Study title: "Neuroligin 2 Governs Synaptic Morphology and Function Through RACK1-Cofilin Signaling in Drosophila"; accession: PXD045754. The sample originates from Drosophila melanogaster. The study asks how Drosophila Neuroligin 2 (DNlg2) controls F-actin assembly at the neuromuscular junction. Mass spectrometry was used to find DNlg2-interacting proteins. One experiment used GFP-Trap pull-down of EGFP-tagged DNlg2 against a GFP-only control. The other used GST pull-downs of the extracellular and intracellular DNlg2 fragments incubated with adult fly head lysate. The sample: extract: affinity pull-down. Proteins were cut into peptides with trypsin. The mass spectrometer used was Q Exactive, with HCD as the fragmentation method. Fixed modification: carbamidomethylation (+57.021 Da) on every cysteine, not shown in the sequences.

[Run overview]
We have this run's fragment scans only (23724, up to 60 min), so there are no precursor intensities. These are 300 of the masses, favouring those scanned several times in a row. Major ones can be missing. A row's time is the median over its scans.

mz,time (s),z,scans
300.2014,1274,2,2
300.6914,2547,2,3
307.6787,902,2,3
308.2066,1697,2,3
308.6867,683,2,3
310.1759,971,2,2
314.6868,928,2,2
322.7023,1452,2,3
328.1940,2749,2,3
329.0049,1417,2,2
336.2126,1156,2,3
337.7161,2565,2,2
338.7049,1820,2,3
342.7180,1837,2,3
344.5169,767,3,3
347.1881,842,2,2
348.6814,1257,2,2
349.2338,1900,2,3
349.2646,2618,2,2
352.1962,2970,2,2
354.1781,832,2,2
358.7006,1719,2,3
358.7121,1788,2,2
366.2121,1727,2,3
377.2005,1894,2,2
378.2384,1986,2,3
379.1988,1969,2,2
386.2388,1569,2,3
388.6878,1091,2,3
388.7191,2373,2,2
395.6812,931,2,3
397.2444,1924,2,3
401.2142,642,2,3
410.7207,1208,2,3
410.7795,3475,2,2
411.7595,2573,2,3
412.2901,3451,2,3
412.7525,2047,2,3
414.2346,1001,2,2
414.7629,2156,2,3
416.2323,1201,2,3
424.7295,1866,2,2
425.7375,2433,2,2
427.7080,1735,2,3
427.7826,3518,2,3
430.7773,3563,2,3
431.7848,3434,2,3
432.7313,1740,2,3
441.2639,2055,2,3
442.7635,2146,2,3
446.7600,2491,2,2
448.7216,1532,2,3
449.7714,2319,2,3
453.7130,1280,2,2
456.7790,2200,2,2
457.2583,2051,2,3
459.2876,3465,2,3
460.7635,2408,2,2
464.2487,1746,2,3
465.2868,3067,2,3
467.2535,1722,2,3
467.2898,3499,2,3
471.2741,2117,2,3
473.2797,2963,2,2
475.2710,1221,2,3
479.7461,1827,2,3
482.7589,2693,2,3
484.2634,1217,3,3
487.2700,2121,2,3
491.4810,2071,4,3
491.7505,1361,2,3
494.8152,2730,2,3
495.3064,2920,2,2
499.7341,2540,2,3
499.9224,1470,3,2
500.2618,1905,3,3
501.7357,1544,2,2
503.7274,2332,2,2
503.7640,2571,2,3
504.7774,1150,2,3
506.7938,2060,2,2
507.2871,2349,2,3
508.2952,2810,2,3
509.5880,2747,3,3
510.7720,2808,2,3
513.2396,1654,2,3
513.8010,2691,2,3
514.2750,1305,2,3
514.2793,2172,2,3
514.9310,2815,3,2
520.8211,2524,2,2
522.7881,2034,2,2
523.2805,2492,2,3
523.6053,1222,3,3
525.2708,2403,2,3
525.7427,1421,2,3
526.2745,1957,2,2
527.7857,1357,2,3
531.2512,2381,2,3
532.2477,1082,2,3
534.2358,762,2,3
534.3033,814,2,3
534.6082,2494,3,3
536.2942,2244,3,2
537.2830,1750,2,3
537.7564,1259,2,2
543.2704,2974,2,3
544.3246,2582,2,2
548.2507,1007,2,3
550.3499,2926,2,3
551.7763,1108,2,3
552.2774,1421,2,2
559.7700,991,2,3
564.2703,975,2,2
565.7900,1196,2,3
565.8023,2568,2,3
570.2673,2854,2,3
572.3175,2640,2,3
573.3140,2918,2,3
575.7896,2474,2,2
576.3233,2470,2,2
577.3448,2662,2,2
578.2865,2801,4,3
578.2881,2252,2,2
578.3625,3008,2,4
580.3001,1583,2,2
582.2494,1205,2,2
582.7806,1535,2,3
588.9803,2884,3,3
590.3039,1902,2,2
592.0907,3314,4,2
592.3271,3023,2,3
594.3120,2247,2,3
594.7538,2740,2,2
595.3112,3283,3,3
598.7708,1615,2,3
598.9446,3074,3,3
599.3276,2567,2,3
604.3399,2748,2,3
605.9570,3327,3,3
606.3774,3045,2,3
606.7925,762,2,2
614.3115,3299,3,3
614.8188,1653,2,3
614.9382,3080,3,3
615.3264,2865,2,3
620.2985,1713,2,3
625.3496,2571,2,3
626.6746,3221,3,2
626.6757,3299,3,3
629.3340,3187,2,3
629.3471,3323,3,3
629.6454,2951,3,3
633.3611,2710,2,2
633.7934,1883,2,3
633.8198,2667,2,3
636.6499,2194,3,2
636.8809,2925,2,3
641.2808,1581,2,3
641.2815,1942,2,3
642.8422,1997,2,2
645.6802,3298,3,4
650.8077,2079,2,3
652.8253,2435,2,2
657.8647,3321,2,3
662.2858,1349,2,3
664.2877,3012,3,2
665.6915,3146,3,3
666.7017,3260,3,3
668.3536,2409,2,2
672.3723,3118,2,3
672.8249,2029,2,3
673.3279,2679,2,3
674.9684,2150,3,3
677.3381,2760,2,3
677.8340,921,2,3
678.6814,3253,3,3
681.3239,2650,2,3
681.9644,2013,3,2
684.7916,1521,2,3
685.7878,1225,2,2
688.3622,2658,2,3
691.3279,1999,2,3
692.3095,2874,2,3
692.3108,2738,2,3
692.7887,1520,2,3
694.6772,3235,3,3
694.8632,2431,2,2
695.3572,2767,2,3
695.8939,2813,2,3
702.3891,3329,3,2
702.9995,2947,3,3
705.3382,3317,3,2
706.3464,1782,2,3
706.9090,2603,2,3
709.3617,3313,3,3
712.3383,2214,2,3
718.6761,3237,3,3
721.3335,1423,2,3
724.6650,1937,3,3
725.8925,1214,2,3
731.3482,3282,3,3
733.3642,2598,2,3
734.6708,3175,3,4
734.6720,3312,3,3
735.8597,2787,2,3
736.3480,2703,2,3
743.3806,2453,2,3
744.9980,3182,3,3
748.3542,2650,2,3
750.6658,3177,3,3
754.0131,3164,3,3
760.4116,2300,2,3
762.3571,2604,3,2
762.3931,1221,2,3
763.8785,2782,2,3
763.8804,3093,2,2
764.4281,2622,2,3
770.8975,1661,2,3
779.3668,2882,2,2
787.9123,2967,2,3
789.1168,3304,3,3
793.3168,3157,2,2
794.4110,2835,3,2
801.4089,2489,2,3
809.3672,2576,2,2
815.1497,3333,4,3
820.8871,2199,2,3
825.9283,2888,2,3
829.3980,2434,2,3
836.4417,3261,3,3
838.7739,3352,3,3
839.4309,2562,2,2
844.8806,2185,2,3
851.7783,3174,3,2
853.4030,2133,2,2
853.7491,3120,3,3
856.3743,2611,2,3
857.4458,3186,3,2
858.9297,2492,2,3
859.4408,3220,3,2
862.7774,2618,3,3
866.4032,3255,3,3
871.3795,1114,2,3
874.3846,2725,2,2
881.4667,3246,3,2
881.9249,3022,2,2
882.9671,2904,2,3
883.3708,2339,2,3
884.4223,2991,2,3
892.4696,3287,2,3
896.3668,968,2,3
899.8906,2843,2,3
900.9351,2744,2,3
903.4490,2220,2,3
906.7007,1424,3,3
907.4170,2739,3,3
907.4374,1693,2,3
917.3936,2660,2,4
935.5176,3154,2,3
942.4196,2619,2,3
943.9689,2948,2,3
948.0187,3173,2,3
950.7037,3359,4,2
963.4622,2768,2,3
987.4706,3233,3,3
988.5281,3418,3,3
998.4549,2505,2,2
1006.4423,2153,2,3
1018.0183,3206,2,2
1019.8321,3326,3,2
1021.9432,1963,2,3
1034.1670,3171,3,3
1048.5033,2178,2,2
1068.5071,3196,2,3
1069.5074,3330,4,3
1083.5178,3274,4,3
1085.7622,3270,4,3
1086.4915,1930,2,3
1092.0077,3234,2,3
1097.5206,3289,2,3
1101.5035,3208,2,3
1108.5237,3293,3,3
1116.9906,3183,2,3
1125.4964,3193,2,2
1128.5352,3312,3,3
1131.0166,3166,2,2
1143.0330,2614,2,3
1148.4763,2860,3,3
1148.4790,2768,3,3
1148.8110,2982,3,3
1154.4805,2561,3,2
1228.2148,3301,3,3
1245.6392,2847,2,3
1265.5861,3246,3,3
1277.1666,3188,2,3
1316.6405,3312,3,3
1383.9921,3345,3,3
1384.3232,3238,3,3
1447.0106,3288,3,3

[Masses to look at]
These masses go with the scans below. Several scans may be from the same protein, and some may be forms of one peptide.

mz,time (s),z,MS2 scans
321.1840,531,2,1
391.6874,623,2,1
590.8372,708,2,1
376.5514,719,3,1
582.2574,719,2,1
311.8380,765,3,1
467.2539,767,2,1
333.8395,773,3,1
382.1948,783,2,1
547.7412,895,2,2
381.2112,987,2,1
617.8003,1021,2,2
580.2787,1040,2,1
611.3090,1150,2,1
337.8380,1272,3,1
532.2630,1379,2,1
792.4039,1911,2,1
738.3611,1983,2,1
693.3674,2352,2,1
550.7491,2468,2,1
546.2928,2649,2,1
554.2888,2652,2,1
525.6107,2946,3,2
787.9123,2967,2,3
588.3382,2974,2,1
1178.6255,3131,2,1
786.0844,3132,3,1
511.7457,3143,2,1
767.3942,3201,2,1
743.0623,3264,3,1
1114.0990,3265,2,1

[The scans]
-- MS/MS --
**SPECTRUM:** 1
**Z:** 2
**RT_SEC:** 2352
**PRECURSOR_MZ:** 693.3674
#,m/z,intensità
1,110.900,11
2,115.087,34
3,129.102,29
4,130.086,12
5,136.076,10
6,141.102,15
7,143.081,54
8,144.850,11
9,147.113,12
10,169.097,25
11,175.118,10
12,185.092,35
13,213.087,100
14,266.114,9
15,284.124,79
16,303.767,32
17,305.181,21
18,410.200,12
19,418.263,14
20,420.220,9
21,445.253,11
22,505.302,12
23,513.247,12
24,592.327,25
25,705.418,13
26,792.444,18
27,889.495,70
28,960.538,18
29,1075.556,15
Labelled peaks:
- 147.113: y1
- 305.181: y3
- 418.263: y4
- 505.302: y5
- 592.327: y6
- 705.418: y7
- 792.444: y8
- 889.495: y9
- 445.253: y9(2+)
- 960.538: y10
- 1075.556: y11
- 143.081: b2
- 129.102: y1-H2O
- 130.086: y1-NH3
- 115.087: a2
- 141.102: AP-CO internal
- 169.097: AP internal
- 185.092: PS internal
- 213.087: PD internal
- 284.124: APD internal
Rank 1: AAAPDAPSLSSLSAK (near certain)

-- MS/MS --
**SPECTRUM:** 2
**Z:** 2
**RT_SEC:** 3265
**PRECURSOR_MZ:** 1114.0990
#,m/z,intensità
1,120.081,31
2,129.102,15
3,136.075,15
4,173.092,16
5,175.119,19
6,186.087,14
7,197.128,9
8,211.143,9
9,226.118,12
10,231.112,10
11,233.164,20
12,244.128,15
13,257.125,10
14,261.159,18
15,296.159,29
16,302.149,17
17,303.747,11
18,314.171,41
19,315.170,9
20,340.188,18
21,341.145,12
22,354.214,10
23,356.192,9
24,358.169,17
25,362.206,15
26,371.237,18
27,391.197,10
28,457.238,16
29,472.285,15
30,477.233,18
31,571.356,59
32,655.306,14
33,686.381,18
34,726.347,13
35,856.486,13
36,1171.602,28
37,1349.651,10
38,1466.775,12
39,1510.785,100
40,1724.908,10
Labelled peaks:
- 175.119: y1
- 371.237: y3
- 472.285: y4
- 571.356: y5
- 686.381: y6
- 856.486: y8
- 1171.602: y10
- 1510.785: y13
- 261.159: b2
- 362.206: b3
- 354.214: y3-NH3
- 233.164: a2
- 173.092: TA internal
- 186.087: AN internal
- 197.128: VP internal
- 211.143: PI internal
- 226.118: TAA-H2O internal
- 244.128: TAA internal
- 257.125: AAN internal
- 314.171: VDV internal
- 340.188: PIE internal
- 356.192: AANV internal
- 358.169: TAAN internal
- 391.197: FTAA internal
- 655.306: PIEWE internal
- 726.347: PIEWEA internal
- 120.081: immonium F
Rank 1: IFTAANVPIEWEAVDVTPVR (very likely)

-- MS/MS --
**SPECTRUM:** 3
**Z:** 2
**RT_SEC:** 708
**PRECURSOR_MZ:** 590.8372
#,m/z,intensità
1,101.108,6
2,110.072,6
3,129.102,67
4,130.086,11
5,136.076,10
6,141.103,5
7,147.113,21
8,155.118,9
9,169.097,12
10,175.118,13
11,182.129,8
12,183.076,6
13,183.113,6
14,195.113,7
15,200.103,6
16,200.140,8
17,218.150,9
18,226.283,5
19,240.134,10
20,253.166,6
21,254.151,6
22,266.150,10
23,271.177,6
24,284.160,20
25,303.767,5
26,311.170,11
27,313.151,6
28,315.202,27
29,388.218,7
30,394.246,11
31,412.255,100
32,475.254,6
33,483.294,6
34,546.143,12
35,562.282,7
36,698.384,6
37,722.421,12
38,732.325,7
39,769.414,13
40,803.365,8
Labelled peaks:
- 147.113: y1
- 218.150: y2
- 315.202: y3
- 412.255: y4
- 483.294: y5
- 722.421: y8
- 200.140: b2
- 271.177: b3
- 698.384: b8
- 769.414: b9
- 129.102: y1-H2O
- 130.086: y1-NH3
- 394.246: y4-H2O
- 182.129: b2-H2O
- 183.113: b2-NH3
- 253.166: b3-H2O
- 254.151: b3-NH3
- 101.108: a1
- 141.103: PA-CO internal
- 169.097: PA internal
- 195.113: PP internal
- 240.134: PAA internal
- 266.150: APP internal
- 311.170: PAAA internal
Rank 1: KAASTPAAAPPAK (near certain)

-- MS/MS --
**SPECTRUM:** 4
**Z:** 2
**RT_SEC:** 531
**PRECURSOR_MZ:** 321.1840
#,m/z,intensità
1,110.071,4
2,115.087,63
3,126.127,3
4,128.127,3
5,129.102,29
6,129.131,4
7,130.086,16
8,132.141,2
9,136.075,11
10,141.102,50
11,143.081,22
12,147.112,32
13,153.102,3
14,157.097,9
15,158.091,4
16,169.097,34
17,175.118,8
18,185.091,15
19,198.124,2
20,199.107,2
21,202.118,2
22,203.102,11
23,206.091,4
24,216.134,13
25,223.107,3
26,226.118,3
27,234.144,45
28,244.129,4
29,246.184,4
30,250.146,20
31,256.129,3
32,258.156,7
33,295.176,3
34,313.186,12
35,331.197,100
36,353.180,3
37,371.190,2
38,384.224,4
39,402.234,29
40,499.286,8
Labelled peaks:
- 147.112: y1
- 234.144: y2
- 331.197: y3
- 402.234: y4
- 499.286: y5
- 250.146: y5(2+)
- 143.081: b2
- 129.102: y1-H2O
- 130.086: y1-NH3
- 216.134: y2-H2O
- 313.186: y3-H2O
- 384.224: y4-H2O
- 115.087: a2
- 141.102: AP-CO internal
- 157.097: PS-CO internal
- 169.097: AP internal
- 185.091: PS internal
- 256.129: APS internal
- 353.180: PAPS internal
Rank 1: AAPAPSK (near certain)

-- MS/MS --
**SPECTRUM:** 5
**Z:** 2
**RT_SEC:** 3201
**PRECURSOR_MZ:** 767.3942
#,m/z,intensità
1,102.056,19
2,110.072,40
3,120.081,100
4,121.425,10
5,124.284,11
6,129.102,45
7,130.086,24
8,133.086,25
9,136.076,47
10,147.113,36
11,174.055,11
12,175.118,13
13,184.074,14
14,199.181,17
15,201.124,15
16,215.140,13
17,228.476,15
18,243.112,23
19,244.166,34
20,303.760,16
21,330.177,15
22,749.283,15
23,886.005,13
Labelled peaks: no ion series assigned
Rank 1: unknown

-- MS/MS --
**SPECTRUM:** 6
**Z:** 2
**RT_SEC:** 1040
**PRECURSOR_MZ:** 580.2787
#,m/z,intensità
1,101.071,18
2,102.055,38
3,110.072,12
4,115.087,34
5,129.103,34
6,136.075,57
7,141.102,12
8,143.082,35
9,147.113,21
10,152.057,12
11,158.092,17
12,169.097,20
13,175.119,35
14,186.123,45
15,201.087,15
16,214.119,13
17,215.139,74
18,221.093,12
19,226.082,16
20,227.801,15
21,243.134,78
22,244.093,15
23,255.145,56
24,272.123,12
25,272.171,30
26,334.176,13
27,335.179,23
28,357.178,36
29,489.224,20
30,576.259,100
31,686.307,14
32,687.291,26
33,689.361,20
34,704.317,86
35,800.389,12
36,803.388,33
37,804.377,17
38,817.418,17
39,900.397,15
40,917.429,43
Labelled peaks:
- 175.119: y1
- 272.171: y2
- 489.224: y4
- 576.259: y5
- 704.317: y6
- 803.388: y7
- 917.429: y8
- 243.134: b2
- 357.178: b3
- 158.092: y1-NH3
- 255.145: y2-NH3
- 686.307: y6-H2O
- 687.291: y6-NH3
- 900.397: y8-NH3
- 215.139: a2
- 186.123: NV-CO internal
- 214.119: NV internal
- 226.082: EN-H2O internal
- 244.093: EN internal
- 101.071: immonium Q
- 102.055: immonium E
Rank 1: LENVQSGCPR (near certain)

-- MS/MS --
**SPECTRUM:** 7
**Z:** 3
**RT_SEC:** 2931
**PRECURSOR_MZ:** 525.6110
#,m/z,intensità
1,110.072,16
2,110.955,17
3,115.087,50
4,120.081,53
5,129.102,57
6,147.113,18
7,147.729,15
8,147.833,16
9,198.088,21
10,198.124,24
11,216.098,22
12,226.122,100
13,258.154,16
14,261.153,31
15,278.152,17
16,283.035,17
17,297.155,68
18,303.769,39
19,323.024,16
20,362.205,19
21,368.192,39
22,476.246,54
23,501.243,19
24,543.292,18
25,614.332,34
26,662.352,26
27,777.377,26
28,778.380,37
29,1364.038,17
Labelled peaks:
- 147.113: y1
- 261.153: y2
- 362.205: y3
- 476.246: y4
- 662.352: y6
- 777.377: y7
- 543.292: b5
- 614.332: b6
- 129.102: y1-H2O
- 297.155: PQA internal
- 368.192: PQAA internal
- 120.081: immonium F
Rank 1: FGIPQAAIDSVNTNK (near certain)

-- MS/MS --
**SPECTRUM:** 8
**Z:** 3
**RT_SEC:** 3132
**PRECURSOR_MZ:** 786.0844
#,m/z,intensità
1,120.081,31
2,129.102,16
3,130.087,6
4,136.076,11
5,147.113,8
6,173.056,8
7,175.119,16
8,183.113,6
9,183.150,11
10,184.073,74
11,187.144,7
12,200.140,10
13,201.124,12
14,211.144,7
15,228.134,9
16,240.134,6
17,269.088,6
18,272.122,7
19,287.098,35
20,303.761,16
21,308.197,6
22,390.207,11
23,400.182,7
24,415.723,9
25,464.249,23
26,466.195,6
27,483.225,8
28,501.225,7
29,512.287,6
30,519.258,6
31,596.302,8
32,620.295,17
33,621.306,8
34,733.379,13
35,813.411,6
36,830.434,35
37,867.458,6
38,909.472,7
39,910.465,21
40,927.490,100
Labelled peaks:
- 175.119: y1
- 390.207: y3
- 519.258: y4
- 620.295: y5
- 733.379: y6
- 830.434: y7
- 415.723: y7(2+)
- 927.490: y8
- 464.249: y8(2+)
- 173.056: b2
- 287.098: b3
- 400.182: b4
- 501.225: b5
- 813.411: y7-NH3
- 909.472: y8-H2O
- 512.287: y9-NH3(2+)
- 269.088: b3-H2O
- 483.225: b5-H2O
- 596.302: b6-H2O
- 910.465: b10-H2O
- 183.113: VT-H2O internal
- 183.150: LP-CO internal
- 200.140: NL-CO internal
- 201.124: VT internal
- 211.144: LP internal
- 228.134: NL internal
- 308.197: LPP internal
Rank 1: DGNLTLGTGVVTSTLPPLTESQR (near certain)

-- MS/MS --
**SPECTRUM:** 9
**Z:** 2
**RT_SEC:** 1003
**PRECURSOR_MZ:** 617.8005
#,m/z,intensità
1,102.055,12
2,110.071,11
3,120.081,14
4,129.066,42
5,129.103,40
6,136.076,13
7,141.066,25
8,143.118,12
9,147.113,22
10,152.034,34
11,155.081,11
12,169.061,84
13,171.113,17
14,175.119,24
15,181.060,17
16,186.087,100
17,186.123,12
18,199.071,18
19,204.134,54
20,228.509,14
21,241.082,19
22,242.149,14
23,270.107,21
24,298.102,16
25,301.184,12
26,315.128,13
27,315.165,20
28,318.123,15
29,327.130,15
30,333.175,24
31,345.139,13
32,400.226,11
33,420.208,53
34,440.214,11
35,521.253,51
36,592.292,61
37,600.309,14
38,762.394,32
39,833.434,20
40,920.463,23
Labelled peaks:
- 147.113: y1
- 204.134: y2
- 333.175: y3
- 420.208: y4
- 521.253: y5
- 592.292: y6
- 762.394: y8
- 833.434: y9
- 920.463: y10
- 186.087: b2
- 315.128: b3
- 129.103: y1-H2O
- 186.123: y2-H2O
- 315.165: y3-H2O
- 169.061: b2-NH3
- 298.102: b3-NH3
- 129.066: AG internal
- 143.118: GI-CO internal
- 171.113: GI internal
- 242.149: AGI internal
- 327.130: QES-H2O internal
- 345.139: QES internal
- 102.055: immonium E
Rank 1: GQESAGIATSEGK (near certain)

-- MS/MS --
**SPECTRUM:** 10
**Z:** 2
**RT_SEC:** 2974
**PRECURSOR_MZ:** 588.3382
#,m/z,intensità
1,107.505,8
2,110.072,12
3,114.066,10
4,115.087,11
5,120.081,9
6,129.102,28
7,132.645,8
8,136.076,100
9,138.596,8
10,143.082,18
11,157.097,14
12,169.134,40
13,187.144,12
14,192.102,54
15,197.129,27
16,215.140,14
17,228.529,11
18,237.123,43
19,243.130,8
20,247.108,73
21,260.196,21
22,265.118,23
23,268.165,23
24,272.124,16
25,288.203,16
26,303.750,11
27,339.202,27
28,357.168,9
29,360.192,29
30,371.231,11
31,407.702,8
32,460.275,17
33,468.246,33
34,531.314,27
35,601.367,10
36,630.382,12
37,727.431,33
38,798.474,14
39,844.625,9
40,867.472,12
Labelled peaks:
- 260.196: y2
- 460.275: y4
- 531.314: y5
- 630.382: y6
- 727.431: y7
- 798.474: y8
- 265.118: b2
- 129.102: y1-H2O
- 371.231: y3-H2O
- 247.108: b2-H2O
- 360.192: b3-H2O
- 237.123: a2
- 115.087: AA-CO internal
- 143.082: AA internal
- 169.134: PV-CO internal
- 187.144: TL-CO internal
- 197.129: PV internal
- 215.140: TL internal
- 268.165: APV internal
- 272.124: AAE internal
- 339.202: APVA internal
- 468.246: PVAAE internal
- 136.076: immonium Y
Rank 1: YTLAPVAAELK (near certain)

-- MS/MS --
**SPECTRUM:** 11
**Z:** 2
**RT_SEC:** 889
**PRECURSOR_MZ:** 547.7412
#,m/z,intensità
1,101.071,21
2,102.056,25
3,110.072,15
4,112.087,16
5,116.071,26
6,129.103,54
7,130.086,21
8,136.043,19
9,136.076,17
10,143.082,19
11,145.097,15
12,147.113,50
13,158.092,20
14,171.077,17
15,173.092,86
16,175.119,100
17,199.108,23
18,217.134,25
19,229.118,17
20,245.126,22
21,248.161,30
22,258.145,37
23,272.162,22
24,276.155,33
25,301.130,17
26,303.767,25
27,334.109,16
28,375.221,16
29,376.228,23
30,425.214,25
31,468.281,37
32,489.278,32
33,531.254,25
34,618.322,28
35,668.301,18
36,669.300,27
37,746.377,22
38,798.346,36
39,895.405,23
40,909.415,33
Labelled peaks:
- 175.119: y1
- 425.214: y3
- 668.301: y5
- 158.092: y1-NH3
- 245.126: y2-NH3
- 173.092: a2
- 101.071: immonium Q
- 102.056: immonium E
- 112.087: immonium R-NH3
- 136.076: immonium Y
Rank 1: AEPEQDYSR (very likely)

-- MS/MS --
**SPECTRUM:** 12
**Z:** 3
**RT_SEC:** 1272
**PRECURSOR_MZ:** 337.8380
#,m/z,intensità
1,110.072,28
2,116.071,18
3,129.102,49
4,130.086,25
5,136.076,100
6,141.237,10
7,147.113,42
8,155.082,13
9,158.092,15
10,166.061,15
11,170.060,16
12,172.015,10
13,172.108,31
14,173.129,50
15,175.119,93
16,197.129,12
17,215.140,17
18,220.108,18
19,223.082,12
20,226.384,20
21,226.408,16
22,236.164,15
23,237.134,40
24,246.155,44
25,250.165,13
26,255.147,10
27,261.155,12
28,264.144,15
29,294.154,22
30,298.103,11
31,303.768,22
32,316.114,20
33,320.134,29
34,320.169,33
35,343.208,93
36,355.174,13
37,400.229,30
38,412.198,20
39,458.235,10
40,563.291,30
Labelled peaks:
- 175.119: y1
- 246.155: y2
- 343.208: y3
- 172.108: y3(2+)
- 458.235: y4
- 237.134: b2
- 294.154: b3
- 158.092: y1-NH3
- 155.082: GP internal
- 110.072: immonium H
- 136.076: immonium Y
Rank 1: VHGPYDPAR (near certain)

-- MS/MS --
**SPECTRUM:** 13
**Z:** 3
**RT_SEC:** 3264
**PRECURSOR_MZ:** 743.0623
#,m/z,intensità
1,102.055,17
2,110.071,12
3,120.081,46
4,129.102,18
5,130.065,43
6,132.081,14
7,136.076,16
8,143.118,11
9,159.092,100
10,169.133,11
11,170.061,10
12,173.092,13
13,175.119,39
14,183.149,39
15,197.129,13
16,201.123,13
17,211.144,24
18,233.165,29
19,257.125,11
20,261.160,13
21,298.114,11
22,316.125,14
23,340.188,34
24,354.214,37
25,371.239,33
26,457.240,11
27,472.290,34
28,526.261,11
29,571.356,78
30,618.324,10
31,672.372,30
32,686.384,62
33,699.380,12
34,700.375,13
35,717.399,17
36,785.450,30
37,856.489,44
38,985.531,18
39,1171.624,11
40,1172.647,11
Same neutral mass as scan 2, at another charge and at about the same time. Shared peaks include scan 2's b2, y1, y3, y4, y5, y6 and y8.
Labelled peaks:
- 175.119: y1
- 371.239: y3
- 472.290: y4
- 571.356: y5
- 686.384: y6
- 785.450: y7
- 856.489: y8
- 985.531: y9
- 261.160: b2
- 618.324: b6
- 717.399: b7
- 354.214: y3-NH3
- 699.380: b7-H2O
- 233.165: a2
- 169.133: VP-CO internal
- 173.092: TA internal
- 183.149: PI-CO internal
- 197.129: VP internal
- 201.123: VT internal
- 211.144: PI internal
- 257.125: AAN internal
- 340.188: PIE internal
- 102.055: immonium E
- 120.081: immonium F
- 159.092: immonium W
Rank 1: IFTAANVPIEWEAVDVTPVR (near certain)

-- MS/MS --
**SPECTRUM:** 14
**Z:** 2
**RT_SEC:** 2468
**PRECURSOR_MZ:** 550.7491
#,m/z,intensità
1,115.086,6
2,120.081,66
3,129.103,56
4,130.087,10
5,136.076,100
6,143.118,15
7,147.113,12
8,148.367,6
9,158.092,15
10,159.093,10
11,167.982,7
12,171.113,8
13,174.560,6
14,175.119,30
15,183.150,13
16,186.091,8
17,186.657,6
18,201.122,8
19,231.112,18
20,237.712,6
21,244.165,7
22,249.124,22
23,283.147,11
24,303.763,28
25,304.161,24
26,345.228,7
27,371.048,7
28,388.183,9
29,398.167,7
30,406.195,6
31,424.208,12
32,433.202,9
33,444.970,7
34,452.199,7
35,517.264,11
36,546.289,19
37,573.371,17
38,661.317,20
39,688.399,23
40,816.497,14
Labelled peaks:
- 175.119: y1
- 304.161: y2
- 433.202: y3
- 546.289: y4
- 661.317: y5
- 158.092: y1-NH3
- 249.124: a2
- 120.081: immonium F
- 136.076: immonium Y
Rank 1: EFYDIEER (very likely)

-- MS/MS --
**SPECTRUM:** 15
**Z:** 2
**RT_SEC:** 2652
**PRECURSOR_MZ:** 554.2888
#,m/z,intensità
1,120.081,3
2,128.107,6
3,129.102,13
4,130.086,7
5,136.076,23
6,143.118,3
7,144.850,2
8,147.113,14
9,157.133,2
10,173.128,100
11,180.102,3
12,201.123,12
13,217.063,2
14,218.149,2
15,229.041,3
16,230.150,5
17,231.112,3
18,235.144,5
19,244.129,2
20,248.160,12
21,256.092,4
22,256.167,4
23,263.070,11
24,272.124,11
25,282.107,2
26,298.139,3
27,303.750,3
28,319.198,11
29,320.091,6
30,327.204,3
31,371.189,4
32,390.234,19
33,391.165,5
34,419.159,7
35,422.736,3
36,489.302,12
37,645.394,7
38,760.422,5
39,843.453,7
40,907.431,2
Labelled peaks:
- 147.113: y1
- 248.160: y2
- 319.198: y3
- 390.234: y4
- 489.302: y5
- 645.394: y7
- 760.422: y8
- 201.123: b2
- 129.102: y1-H2O
- 130.086: y1-NH3
- 230.150: y2-H2O
- 843.453: y9-CH4SO
- 173.128: a2
- 244.129: AAT internal
- 256.167: GVV internal
- 263.070: M[Oxidation]D internal
- 272.124: DGV internal
- 320.091: M[Oxidation]DG internal
- 327.204: GVVA internal
- 419.159: M[Oxidation]DGV internal
Rank 1: SIM[Oxidation]DGVVAATK (near certain)

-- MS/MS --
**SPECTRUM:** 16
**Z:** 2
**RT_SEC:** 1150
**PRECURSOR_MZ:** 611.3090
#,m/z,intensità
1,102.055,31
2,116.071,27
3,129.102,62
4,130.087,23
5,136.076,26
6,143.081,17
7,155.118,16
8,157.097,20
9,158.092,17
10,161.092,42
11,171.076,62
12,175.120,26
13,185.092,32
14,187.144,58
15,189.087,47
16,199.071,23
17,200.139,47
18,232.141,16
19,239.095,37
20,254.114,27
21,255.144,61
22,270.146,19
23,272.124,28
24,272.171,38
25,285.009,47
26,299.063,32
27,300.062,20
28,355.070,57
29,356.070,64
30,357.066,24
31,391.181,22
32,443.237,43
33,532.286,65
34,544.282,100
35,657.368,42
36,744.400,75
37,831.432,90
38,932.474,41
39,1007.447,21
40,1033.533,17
Labelled peaks:
- 175.120: y1
- 272.171: y2
- 443.237: y4
- 544.282: y5
- 657.368: y6
- 744.400: y7
- 831.432: y8
- 932.474: y9
- 1033.533: y10
- 189.087: b2
- 391.181: b4
- 158.092: y1-NH3
- 255.144: y2-NH3
- 171.076: b2-H2O
- 272.124: b3-H2O
- 161.092: a2
Rank 1: TSTTSSLTGNPR (near certain)

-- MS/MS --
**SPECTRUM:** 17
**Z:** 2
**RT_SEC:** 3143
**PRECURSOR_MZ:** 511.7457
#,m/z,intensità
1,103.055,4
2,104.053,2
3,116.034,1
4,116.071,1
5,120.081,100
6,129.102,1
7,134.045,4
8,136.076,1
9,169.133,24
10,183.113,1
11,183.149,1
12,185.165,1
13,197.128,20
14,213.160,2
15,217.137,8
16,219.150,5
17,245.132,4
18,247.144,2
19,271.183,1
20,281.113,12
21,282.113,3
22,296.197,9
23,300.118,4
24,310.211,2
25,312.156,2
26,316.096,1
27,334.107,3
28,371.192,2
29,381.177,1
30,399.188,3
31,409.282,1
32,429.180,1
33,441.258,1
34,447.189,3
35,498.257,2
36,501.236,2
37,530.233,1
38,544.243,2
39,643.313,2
Labelled peaks:
- 134.045: y1
- 281.113: y2
- 245.132: b2
- 447.189: b4
- 544.243: b5
- 643.313: b6
- 116.034: y1-H2O
- 429.180: b4-H2O
- 217.137: a2
- 169.133: PV-CO internal
- 197.128: PV internal
- 219.150: VF-CO internal
- 247.144: VF internal
- 296.197: PVV internal
- 300.118: SDP internal
- 312.156: DPV internal
- 316.096: MSD-H2O internal
- 334.107: MSD internal
- 399.188: SDPV internal
- 104.053: immonium M
- 120.081: immonium F
Rank 1: LMSDPVVFD (near certain)

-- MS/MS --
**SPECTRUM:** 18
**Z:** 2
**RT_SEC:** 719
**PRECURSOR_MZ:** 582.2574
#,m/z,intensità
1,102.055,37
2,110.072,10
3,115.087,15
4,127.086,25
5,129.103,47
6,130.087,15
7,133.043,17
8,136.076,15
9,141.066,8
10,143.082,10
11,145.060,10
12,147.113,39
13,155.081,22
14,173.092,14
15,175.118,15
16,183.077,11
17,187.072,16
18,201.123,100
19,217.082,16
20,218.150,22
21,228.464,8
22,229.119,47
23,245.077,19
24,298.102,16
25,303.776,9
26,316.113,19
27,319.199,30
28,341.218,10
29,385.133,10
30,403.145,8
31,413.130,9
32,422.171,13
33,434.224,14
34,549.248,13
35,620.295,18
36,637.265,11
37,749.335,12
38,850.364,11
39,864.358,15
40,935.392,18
Labelled peaks:
- 147.113: y1
- 218.150: y2
- 319.199: y3
- 434.224: y4
- 549.248: y5
- 620.295: y6
- 749.335: y7
- 864.358: y8
- 935.392: y9
- 229.119: b2
- 129.103: y1-H2O
- 130.087: y1-NH3
- 201.123: a2
- 155.081: TA-H2O internal
- 173.092: TA internal
- 187.072: AD internal
- 217.082: DT internal
- 245.077: DE internal
- 298.102: EAD-H2O internal
- 316.113: EAD internal
- 403.145: ADDT internal
- 102.055: immonium E
Rank 1: VEADEADDTAK (near certain)

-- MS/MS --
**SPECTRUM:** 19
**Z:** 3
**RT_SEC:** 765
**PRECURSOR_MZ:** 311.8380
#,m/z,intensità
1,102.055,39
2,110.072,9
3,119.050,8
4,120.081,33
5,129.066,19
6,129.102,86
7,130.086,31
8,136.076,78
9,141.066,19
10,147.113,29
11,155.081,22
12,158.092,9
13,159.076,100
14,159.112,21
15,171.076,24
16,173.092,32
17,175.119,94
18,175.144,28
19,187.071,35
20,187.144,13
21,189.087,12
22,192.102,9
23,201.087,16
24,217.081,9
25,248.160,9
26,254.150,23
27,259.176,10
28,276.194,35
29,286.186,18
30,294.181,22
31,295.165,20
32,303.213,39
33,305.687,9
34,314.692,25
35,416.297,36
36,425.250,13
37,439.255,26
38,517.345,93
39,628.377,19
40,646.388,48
Labelled peaks:
- 175.119: y1
- 303.213: y2
- 416.297: y3
- 517.345: y4
- 259.176: y4(2+)
- 646.388: y5
- 217.081: b2
- 158.092: y1-NH3
- 286.186: y2-NH3
- 628.377: y5-H2O
- 314.692: y5-H2O(2+)
- 189.087: a2
- 102.055: immonium E
Rank 1: TDAETLKR (near certain)

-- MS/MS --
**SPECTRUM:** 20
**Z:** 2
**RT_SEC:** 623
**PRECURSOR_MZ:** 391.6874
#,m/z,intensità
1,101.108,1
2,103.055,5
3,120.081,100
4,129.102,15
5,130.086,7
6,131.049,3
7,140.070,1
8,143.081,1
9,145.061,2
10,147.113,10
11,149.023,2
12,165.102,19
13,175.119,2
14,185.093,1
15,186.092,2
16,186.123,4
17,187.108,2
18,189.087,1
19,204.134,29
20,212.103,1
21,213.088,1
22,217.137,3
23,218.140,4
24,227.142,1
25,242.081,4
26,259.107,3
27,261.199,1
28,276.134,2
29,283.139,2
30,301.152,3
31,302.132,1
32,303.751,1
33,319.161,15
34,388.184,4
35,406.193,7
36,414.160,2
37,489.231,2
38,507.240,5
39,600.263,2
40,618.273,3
Labelled peaks:
- 147.113: y1
- 204.134: y2
- 319.161: y3
- 406.193: y4
- 507.240: y5
- 276.134: b2
- 129.102: y1-H2O
- 130.086: y1-NH3
- 186.123: y2-H2O
- 187.108: y2-NH3
- 301.152: y3-H2O
- 302.132: y3-NH3
- 388.184: y4-H2O
- 489.231: y5-H2O
- 618.273: y6-NH3
- 259.107: b2-NH3
- 189.087: TS internal
- 101.108: immonium K
- 120.081: immonium F
Rank 1: FQTSN[Deamidated]GK (near certain)

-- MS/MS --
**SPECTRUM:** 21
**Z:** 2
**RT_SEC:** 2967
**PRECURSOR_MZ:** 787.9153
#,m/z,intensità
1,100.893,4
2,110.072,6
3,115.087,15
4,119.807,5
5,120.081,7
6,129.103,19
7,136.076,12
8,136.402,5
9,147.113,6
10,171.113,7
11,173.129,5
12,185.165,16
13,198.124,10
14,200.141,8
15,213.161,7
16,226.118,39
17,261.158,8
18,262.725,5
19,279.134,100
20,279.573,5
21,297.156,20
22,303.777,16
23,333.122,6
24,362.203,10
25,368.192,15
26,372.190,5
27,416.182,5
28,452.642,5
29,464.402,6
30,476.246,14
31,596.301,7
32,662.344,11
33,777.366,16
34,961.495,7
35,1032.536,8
Same neutral mass as scan 7, in a different charge state. The peaks in common include that scan's y1, y2, y3, y4, y6 and y7.
Labelled peaks:
- 147.113: y1
- 261.158: y2
- 362.203: y3
- 476.246: y4
- 662.344: y6
- 777.366: y7
- 961.495: y9
- 1032.536: y10
- 129.103: y1-H2O
- 120.081: immonium F
Rank 1: FGIPQAAIDSVNTNK (near certain)

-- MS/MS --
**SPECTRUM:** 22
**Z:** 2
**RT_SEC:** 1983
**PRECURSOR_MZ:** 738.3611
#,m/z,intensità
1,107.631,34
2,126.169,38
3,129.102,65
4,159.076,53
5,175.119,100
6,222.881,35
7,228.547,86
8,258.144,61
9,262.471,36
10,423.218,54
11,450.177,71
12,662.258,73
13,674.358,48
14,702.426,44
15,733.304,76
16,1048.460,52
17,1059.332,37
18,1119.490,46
Labelled peaks:
- 175.119: y1
- 450.177: y3
- 662.258: y5
- 733.304: y6
- 1048.460: y9
- 159.076: b2
- 258.144: b3
Rank 1: SAVVATTIAPDCDR (near certain)

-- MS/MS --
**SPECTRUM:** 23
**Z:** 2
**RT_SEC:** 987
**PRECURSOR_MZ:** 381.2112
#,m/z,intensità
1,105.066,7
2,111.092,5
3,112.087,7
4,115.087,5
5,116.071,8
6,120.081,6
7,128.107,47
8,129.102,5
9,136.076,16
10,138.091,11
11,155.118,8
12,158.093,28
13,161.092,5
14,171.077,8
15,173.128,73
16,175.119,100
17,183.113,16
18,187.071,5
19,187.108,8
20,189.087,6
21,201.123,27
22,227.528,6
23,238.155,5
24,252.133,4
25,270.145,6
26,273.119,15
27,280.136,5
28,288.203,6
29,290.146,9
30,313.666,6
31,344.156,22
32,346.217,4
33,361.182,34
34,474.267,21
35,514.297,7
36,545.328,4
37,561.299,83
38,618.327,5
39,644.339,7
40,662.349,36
Labelled peaks:
- 175.119: y1
- 290.146: y2
- 361.182: y3
- 474.267: y4
- 561.299: y5
- 662.349: y6
- 201.123: b2
- 158.093: y1-NH3
- 273.119: y2-NH3
- 344.156: y3-NH3
- 644.339: y6-H2O
- 183.113: b2-H2O
- 270.145: b3-H2O
- 173.128: a2
- 161.092: TS-CO internal
- 171.077: TS-H2O internal
- 187.071: AD internal
- 189.087: TS internal
- 112.087: immonium R-NH3
Rank 1: VTSIADR (near certain)

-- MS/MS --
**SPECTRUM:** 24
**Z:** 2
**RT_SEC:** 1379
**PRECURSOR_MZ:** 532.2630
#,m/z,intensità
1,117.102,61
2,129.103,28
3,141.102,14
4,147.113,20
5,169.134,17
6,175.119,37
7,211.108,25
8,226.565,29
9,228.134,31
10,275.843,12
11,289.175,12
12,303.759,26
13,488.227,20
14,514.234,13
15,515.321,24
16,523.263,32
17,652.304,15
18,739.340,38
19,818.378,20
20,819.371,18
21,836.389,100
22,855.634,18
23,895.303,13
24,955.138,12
Labelled peaks:
- 175.119: y1
- 523.263: y4
- 652.304: y5
- 739.340: y6
- 836.389: y7
- 228.134: b2
- 818.378: y7-H2O
- 819.371: y7-NH3
- 211.108: b2-NH3
Rank 1: VQPSESFNR (near certain)

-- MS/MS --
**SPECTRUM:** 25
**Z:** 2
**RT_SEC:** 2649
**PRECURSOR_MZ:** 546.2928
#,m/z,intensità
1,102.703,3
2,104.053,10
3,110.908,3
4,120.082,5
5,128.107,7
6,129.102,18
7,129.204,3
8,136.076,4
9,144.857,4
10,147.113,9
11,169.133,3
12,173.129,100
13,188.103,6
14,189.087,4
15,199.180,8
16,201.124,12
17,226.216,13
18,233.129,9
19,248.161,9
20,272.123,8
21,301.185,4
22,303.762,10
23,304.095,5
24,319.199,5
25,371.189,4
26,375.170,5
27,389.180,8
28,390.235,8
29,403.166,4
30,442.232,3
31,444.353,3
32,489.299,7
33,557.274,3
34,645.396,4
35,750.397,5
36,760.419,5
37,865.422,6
Compared with scan 15, the neutral mass is about 15.99 Da lighter. Shared peaks include scan 15's b2, y1, y2, y3, y4, y5, y7 and y8.
Labelled peaks:
- 147.113: y1
- 248.161: y2
- 319.199: y3
- 390.235: y4
- 489.299: y5
- 645.396: y7
- 760.419: y8
- 201.124: b2
- 129.102: y1-H2O
- 301.185: y3-H2O
- 173.129: a2
- 272.123: DGV internal
- 304.095: MDG internal
- 403.166: MDGV internal
- 104.053: immonium M
Rank 1: SIMDGVVAATK (near certain)

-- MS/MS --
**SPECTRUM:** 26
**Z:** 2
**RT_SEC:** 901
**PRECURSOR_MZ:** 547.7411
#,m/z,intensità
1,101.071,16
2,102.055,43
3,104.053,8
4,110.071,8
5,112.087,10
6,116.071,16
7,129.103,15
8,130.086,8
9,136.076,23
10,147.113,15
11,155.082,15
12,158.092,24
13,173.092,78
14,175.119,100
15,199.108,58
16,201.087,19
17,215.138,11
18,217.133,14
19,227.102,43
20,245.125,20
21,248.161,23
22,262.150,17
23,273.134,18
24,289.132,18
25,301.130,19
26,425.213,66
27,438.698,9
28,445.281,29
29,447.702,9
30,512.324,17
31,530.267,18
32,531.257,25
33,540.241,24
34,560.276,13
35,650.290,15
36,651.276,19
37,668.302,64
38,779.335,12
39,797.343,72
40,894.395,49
Same precursor as scan 11 and at about the same time. Shared peaks include that scan's y1, y3 and y5.
Labelled peaks:
- 175.119: y1
- 262.150: y2
- 425.213: y3
- 540.241: y4
- 668.302: y5
- 797.343: y6
- 894.395: y7
- 447.702: y7(2+)
- 201.087: b2
- 158.092: y1-NH3
- 245.125: y2-NH3
- 650.290: y5-H2O
- 651.276: y5-NH3
- 779.335: y6-H2O
- 438.698: y7-H2O(2+)
- 173.092: a2
- 199.108: EP-CO internal
- 227.102: EP internal
- 101.071: immonium Q
- 102.055: immonium E
- 112.087: immonium R-NH3
- 136.076: immonium Y
Rank 1: AEPEQDYSR (near certain)

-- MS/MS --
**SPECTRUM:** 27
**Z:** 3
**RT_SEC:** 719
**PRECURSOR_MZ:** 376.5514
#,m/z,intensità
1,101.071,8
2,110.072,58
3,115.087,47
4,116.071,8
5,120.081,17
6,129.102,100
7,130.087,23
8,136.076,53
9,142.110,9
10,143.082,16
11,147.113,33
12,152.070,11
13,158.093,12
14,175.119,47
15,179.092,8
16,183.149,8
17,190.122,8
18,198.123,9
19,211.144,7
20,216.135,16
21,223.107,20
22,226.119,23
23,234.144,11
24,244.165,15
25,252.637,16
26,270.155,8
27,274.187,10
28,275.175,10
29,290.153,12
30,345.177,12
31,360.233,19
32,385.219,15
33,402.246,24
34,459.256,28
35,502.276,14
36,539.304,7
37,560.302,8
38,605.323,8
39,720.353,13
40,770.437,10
Labelled peaks:
- 147.113: y1
- 234.144: y2
- 459.256: y4
- 560.302: y5
- 770.437: y7
- 143.082: b2
- 129.102: y1-H2O
- 130.087: y1-NH3
- 216.135: y2-H2O
- 345.177: y3-NH3
- 115.087: a2
- 101.071: immonium Q
Rank 1: AASKPLTPQSK (near certain)

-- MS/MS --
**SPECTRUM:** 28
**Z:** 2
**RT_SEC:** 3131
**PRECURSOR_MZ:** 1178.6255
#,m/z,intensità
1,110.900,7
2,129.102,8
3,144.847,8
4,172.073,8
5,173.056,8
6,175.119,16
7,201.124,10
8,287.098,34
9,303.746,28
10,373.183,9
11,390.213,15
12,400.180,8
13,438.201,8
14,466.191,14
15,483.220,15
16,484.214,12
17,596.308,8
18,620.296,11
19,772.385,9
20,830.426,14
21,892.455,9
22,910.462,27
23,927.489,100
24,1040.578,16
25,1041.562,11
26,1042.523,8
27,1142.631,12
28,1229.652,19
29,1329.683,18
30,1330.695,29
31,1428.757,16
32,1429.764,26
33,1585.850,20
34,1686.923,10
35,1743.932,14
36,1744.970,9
The same neutral mass as scan 8, at another charge and at about the same time. Recurring here: scan 8's b2, b3, b4, y1, y3, y5, y7 and y8.
Labelled peaks:
- 175.119: y1
- 390.213: y3
- 620.296: y5
- 830.426: y7
- 927.489: y8
- 1040.578: y9
- 1329.683: y12
- 1428.757: y13
- 173.056: b2
- 287.098: b3
- 400.180: b4
- 772.385: b8
- 1429.764: b15
- 373.183: y3-NH3
- 483.220: b5-H2O
- 596.308: b6-H2O
- 910.462: b10-H2O
- 172.073: GN internal
- 201.124: VT internal
- 1330.695: y12 iso1
Rank 1: DGNLTLGTGVVTSTLPPLTESQR (near certain)

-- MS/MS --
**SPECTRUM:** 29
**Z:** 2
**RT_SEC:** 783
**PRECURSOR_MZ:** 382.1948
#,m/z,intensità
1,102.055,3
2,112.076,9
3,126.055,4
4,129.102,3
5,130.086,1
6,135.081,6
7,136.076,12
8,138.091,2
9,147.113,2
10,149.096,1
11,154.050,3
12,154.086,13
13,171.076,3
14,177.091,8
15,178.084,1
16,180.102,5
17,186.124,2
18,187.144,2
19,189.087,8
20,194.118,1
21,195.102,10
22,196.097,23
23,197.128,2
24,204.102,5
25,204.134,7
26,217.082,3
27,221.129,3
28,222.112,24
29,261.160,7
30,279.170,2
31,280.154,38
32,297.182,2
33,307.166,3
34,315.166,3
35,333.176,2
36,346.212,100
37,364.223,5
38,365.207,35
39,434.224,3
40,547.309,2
Labelled peaks:
- 147.113: y1
- 204.134: y2
- 333.176: y3
- 434.224: y4
- 547.309: y5
- 217.082: b2
- 129.102: y1-H2O
- 130.086: y1-NH3
- 186.124: y2-H2O
- 315.166: y3-H2O
- 189.087: a2
- 102.055: immonium E
Rank 1: SELTEGK (very likely)

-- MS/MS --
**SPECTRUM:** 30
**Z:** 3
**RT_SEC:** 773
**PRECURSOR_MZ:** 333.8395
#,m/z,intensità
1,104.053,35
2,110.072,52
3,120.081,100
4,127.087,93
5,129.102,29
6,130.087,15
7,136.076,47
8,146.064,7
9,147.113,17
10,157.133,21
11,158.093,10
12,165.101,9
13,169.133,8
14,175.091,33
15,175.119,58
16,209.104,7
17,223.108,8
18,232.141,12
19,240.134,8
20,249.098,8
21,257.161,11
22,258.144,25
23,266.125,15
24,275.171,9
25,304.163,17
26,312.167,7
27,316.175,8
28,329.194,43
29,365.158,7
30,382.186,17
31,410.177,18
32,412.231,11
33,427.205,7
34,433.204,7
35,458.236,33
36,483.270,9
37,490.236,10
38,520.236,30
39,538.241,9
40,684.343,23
Labelled peaks:
- 147.113: y1
- 275.171: y2
- 412.231: y3
- 483.270: y4
- 684.343: y6
- 316.175: b3
- 427.205: b8(2+)
- 129.102: y1-H2O
- 130.087: y1-NH3
- 257.161: y2-H2O
- 258.144: y2-NH3
- 157.133: a2
- 410.177: SNAH internal
- 104.053: immonium M
- 110.072: immonium H
Rank 1: LAMSNAHQK (near certain)

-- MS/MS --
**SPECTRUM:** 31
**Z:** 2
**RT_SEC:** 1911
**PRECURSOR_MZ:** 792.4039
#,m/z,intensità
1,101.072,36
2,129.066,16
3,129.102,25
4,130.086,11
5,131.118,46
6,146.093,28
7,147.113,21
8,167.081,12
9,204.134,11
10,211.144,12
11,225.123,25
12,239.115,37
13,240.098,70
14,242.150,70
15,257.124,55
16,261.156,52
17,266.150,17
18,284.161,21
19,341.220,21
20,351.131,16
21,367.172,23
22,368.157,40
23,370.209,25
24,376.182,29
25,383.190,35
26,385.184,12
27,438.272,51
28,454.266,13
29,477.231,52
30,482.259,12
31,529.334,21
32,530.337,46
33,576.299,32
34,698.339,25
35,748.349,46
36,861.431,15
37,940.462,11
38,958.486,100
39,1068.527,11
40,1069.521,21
Labelled peaks:
- 147.113: y1
- 204.134: y2
- 261.156: y3
- 376.182: y4
- 477.231: y5
- 576.299: y6
- 748.349: y8
- 861.431: y9
- 958.486: y10
- 242.150: b2
- 370.209: b3
- 129.102: y1-H2O
- 130.086: y1-NH3
- 1068.527: y11-H2O
- 1069.521: y11-NH3
- 225.123: b2-NH3
- 211.144: PL internal
- 257.124: QQ internal
- 383.190: PLGD internal
- 385.184: QQQ internal
- 482.259: PLGDV internal
- 101.072: immonium Q
Rank 1: LQQQQPLGDVTDGGK (near certain)

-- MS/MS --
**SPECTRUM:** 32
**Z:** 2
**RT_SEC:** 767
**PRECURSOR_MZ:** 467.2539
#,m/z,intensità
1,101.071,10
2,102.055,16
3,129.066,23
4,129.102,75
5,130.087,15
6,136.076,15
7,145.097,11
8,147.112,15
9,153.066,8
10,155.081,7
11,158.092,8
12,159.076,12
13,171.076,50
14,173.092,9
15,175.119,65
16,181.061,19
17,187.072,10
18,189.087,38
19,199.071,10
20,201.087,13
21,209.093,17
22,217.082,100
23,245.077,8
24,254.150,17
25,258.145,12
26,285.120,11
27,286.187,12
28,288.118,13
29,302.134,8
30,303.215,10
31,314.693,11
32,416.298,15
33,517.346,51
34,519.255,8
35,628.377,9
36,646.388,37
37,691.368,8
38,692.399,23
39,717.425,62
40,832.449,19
The same neutral mass as scan 19, in a different charge state and at about the same time. The peaks in common include that scan's b2, y1, y2, y3, y4 and y5.
Labelled peaks:
- 175.119: y1
- 303.215: y2
- 416.298: y3
- 517.346: y4
- 646.388: y5
- 717.425: y6
- 832.449: y7
- 217.082: b2
- 288.118: b3
- 158.092: y1-NH3
- 286.187: y2-NH3
- 628.377: y5-H2O
- 314.693: y5-H2O(2+)
- 199.071: b2-H2O
- 189.087: a2
- 159.076: DA-CO internal
- 173.092: AE-CO internal
- 187.072: DA internal
- 201.087: AE internal
- 302.134: AET internal
- 102.055: immonium E
Rank 1: TDAETLKR (near certain)

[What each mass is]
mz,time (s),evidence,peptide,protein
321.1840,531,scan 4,AAPAPSK,RpL22
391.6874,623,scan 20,FQTSN[Deamidated]GK,Gp93
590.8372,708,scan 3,KAASTPAAAPPAK,RpL22
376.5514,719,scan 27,AASKPLTPQSK,Map205
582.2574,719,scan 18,VEADEADDTAK,Gp93
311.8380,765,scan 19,TDAETLKR,Gp93
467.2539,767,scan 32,TDAETLKR,Gp93
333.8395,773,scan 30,LAMSNAHQK,Gp93
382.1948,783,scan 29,SELTEGK,mEFTu1
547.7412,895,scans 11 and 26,AEPEQDYSR,Uncharacterized protein (Q9VZQ7)
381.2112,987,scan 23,VTSIADR,Prps
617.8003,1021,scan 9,GQESAGIATSEGK,Prat
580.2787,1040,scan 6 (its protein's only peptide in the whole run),LENVQSGCPR,crb (rests on one peptide)
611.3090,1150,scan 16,TSTTSSLTGNPR,Map205
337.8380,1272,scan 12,VHGPYDPAR,ATPsynF
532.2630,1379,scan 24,VQPSESFNR,Gp93
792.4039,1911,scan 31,LQQQQPLGDVTDGGK,Uncharacterized protein (Q9VZQ7)
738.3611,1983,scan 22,SAVVATTIAPDCDR,Uncharacterized protein (Q9VZQ7)
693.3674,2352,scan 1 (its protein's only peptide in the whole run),AAAPDAPSLSSLSAK,EG:65F1.1 (rests on one peptide)
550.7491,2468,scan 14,EFYDIEER,Uncharacterized protein (Q9VZQ7)
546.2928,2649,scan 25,SIMDGVVAATK,Pgk
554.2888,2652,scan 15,SIM[Oxidation]DGVVAATK,Pgk
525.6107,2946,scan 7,FGIPQAAIDSVNTNK,Idh3a
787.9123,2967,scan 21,FGIPQAAIDSVNTNK,Idh3a
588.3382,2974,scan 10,YTLAPVAAELK,Pgk
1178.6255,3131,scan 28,DGNLTLGTGVVTSTLPPLTESQR,mEFTu1
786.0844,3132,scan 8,DGNLTLGTGVVTSTLPPLTESQR,mEFTu1
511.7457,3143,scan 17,LMSDPVVFD,Mlc1
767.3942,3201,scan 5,unknown,-
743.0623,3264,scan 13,IFTAANVPIEWEAVDVTPVR,Idh3a
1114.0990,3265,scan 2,IFTAANVPIEWEAVDVTPVR,Idh3a

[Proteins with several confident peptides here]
- Scans 2, 7, 13 and 21: 2 peptides of Probable isocitrate dehydrogenase [NAD] subunit alpha, mitochondrial (Idh3a, Q9VWH4). These scans cover residues 69-88 and 94-108 of its 377 residues.
- Scans 3 and 4: 2 peptides of Large ribosomal subunit protein eL22 (RpL22, P50887). These scans cover residues 119-131 and 166-172 of its 299 residues.
- Scans 8, 28 and 29: 2 peptides of Elongation factor Tu (mEFTu1, A1Z9E3). These scans cover residues 449-478 of its 489 residues.
- Scans 10, 15 and 25: 2 peptides of Phosphoglycerate kinase (Pgk, Q01604). These scans cover residues 74-84 and 352-362 of its 415 residues.
- Scans 11, 14, 22, 26 and 31: 4 peptides of Uncharacterized protein (Dmel\CG14961, Q9VZQ7). These scans cover residues 392-399, 501-515, 546-554 and 759-772 of its 914 residues.
- Scans 16 and 27: 2 peptides of 205 kDa microtubule-associated protein (Map205, P23226). These scans cover residues 861-872 and 1095-1105 of its 1185 residues.
- Scans 18, 19, 20, 24, 30 and 32: 5 peptides of Heat shock protein 83 (Gp93, Q9VAY2). These scans cover residues 43-50, 392-400, 510-516, 658-666 and 698-708 of its 787 residues.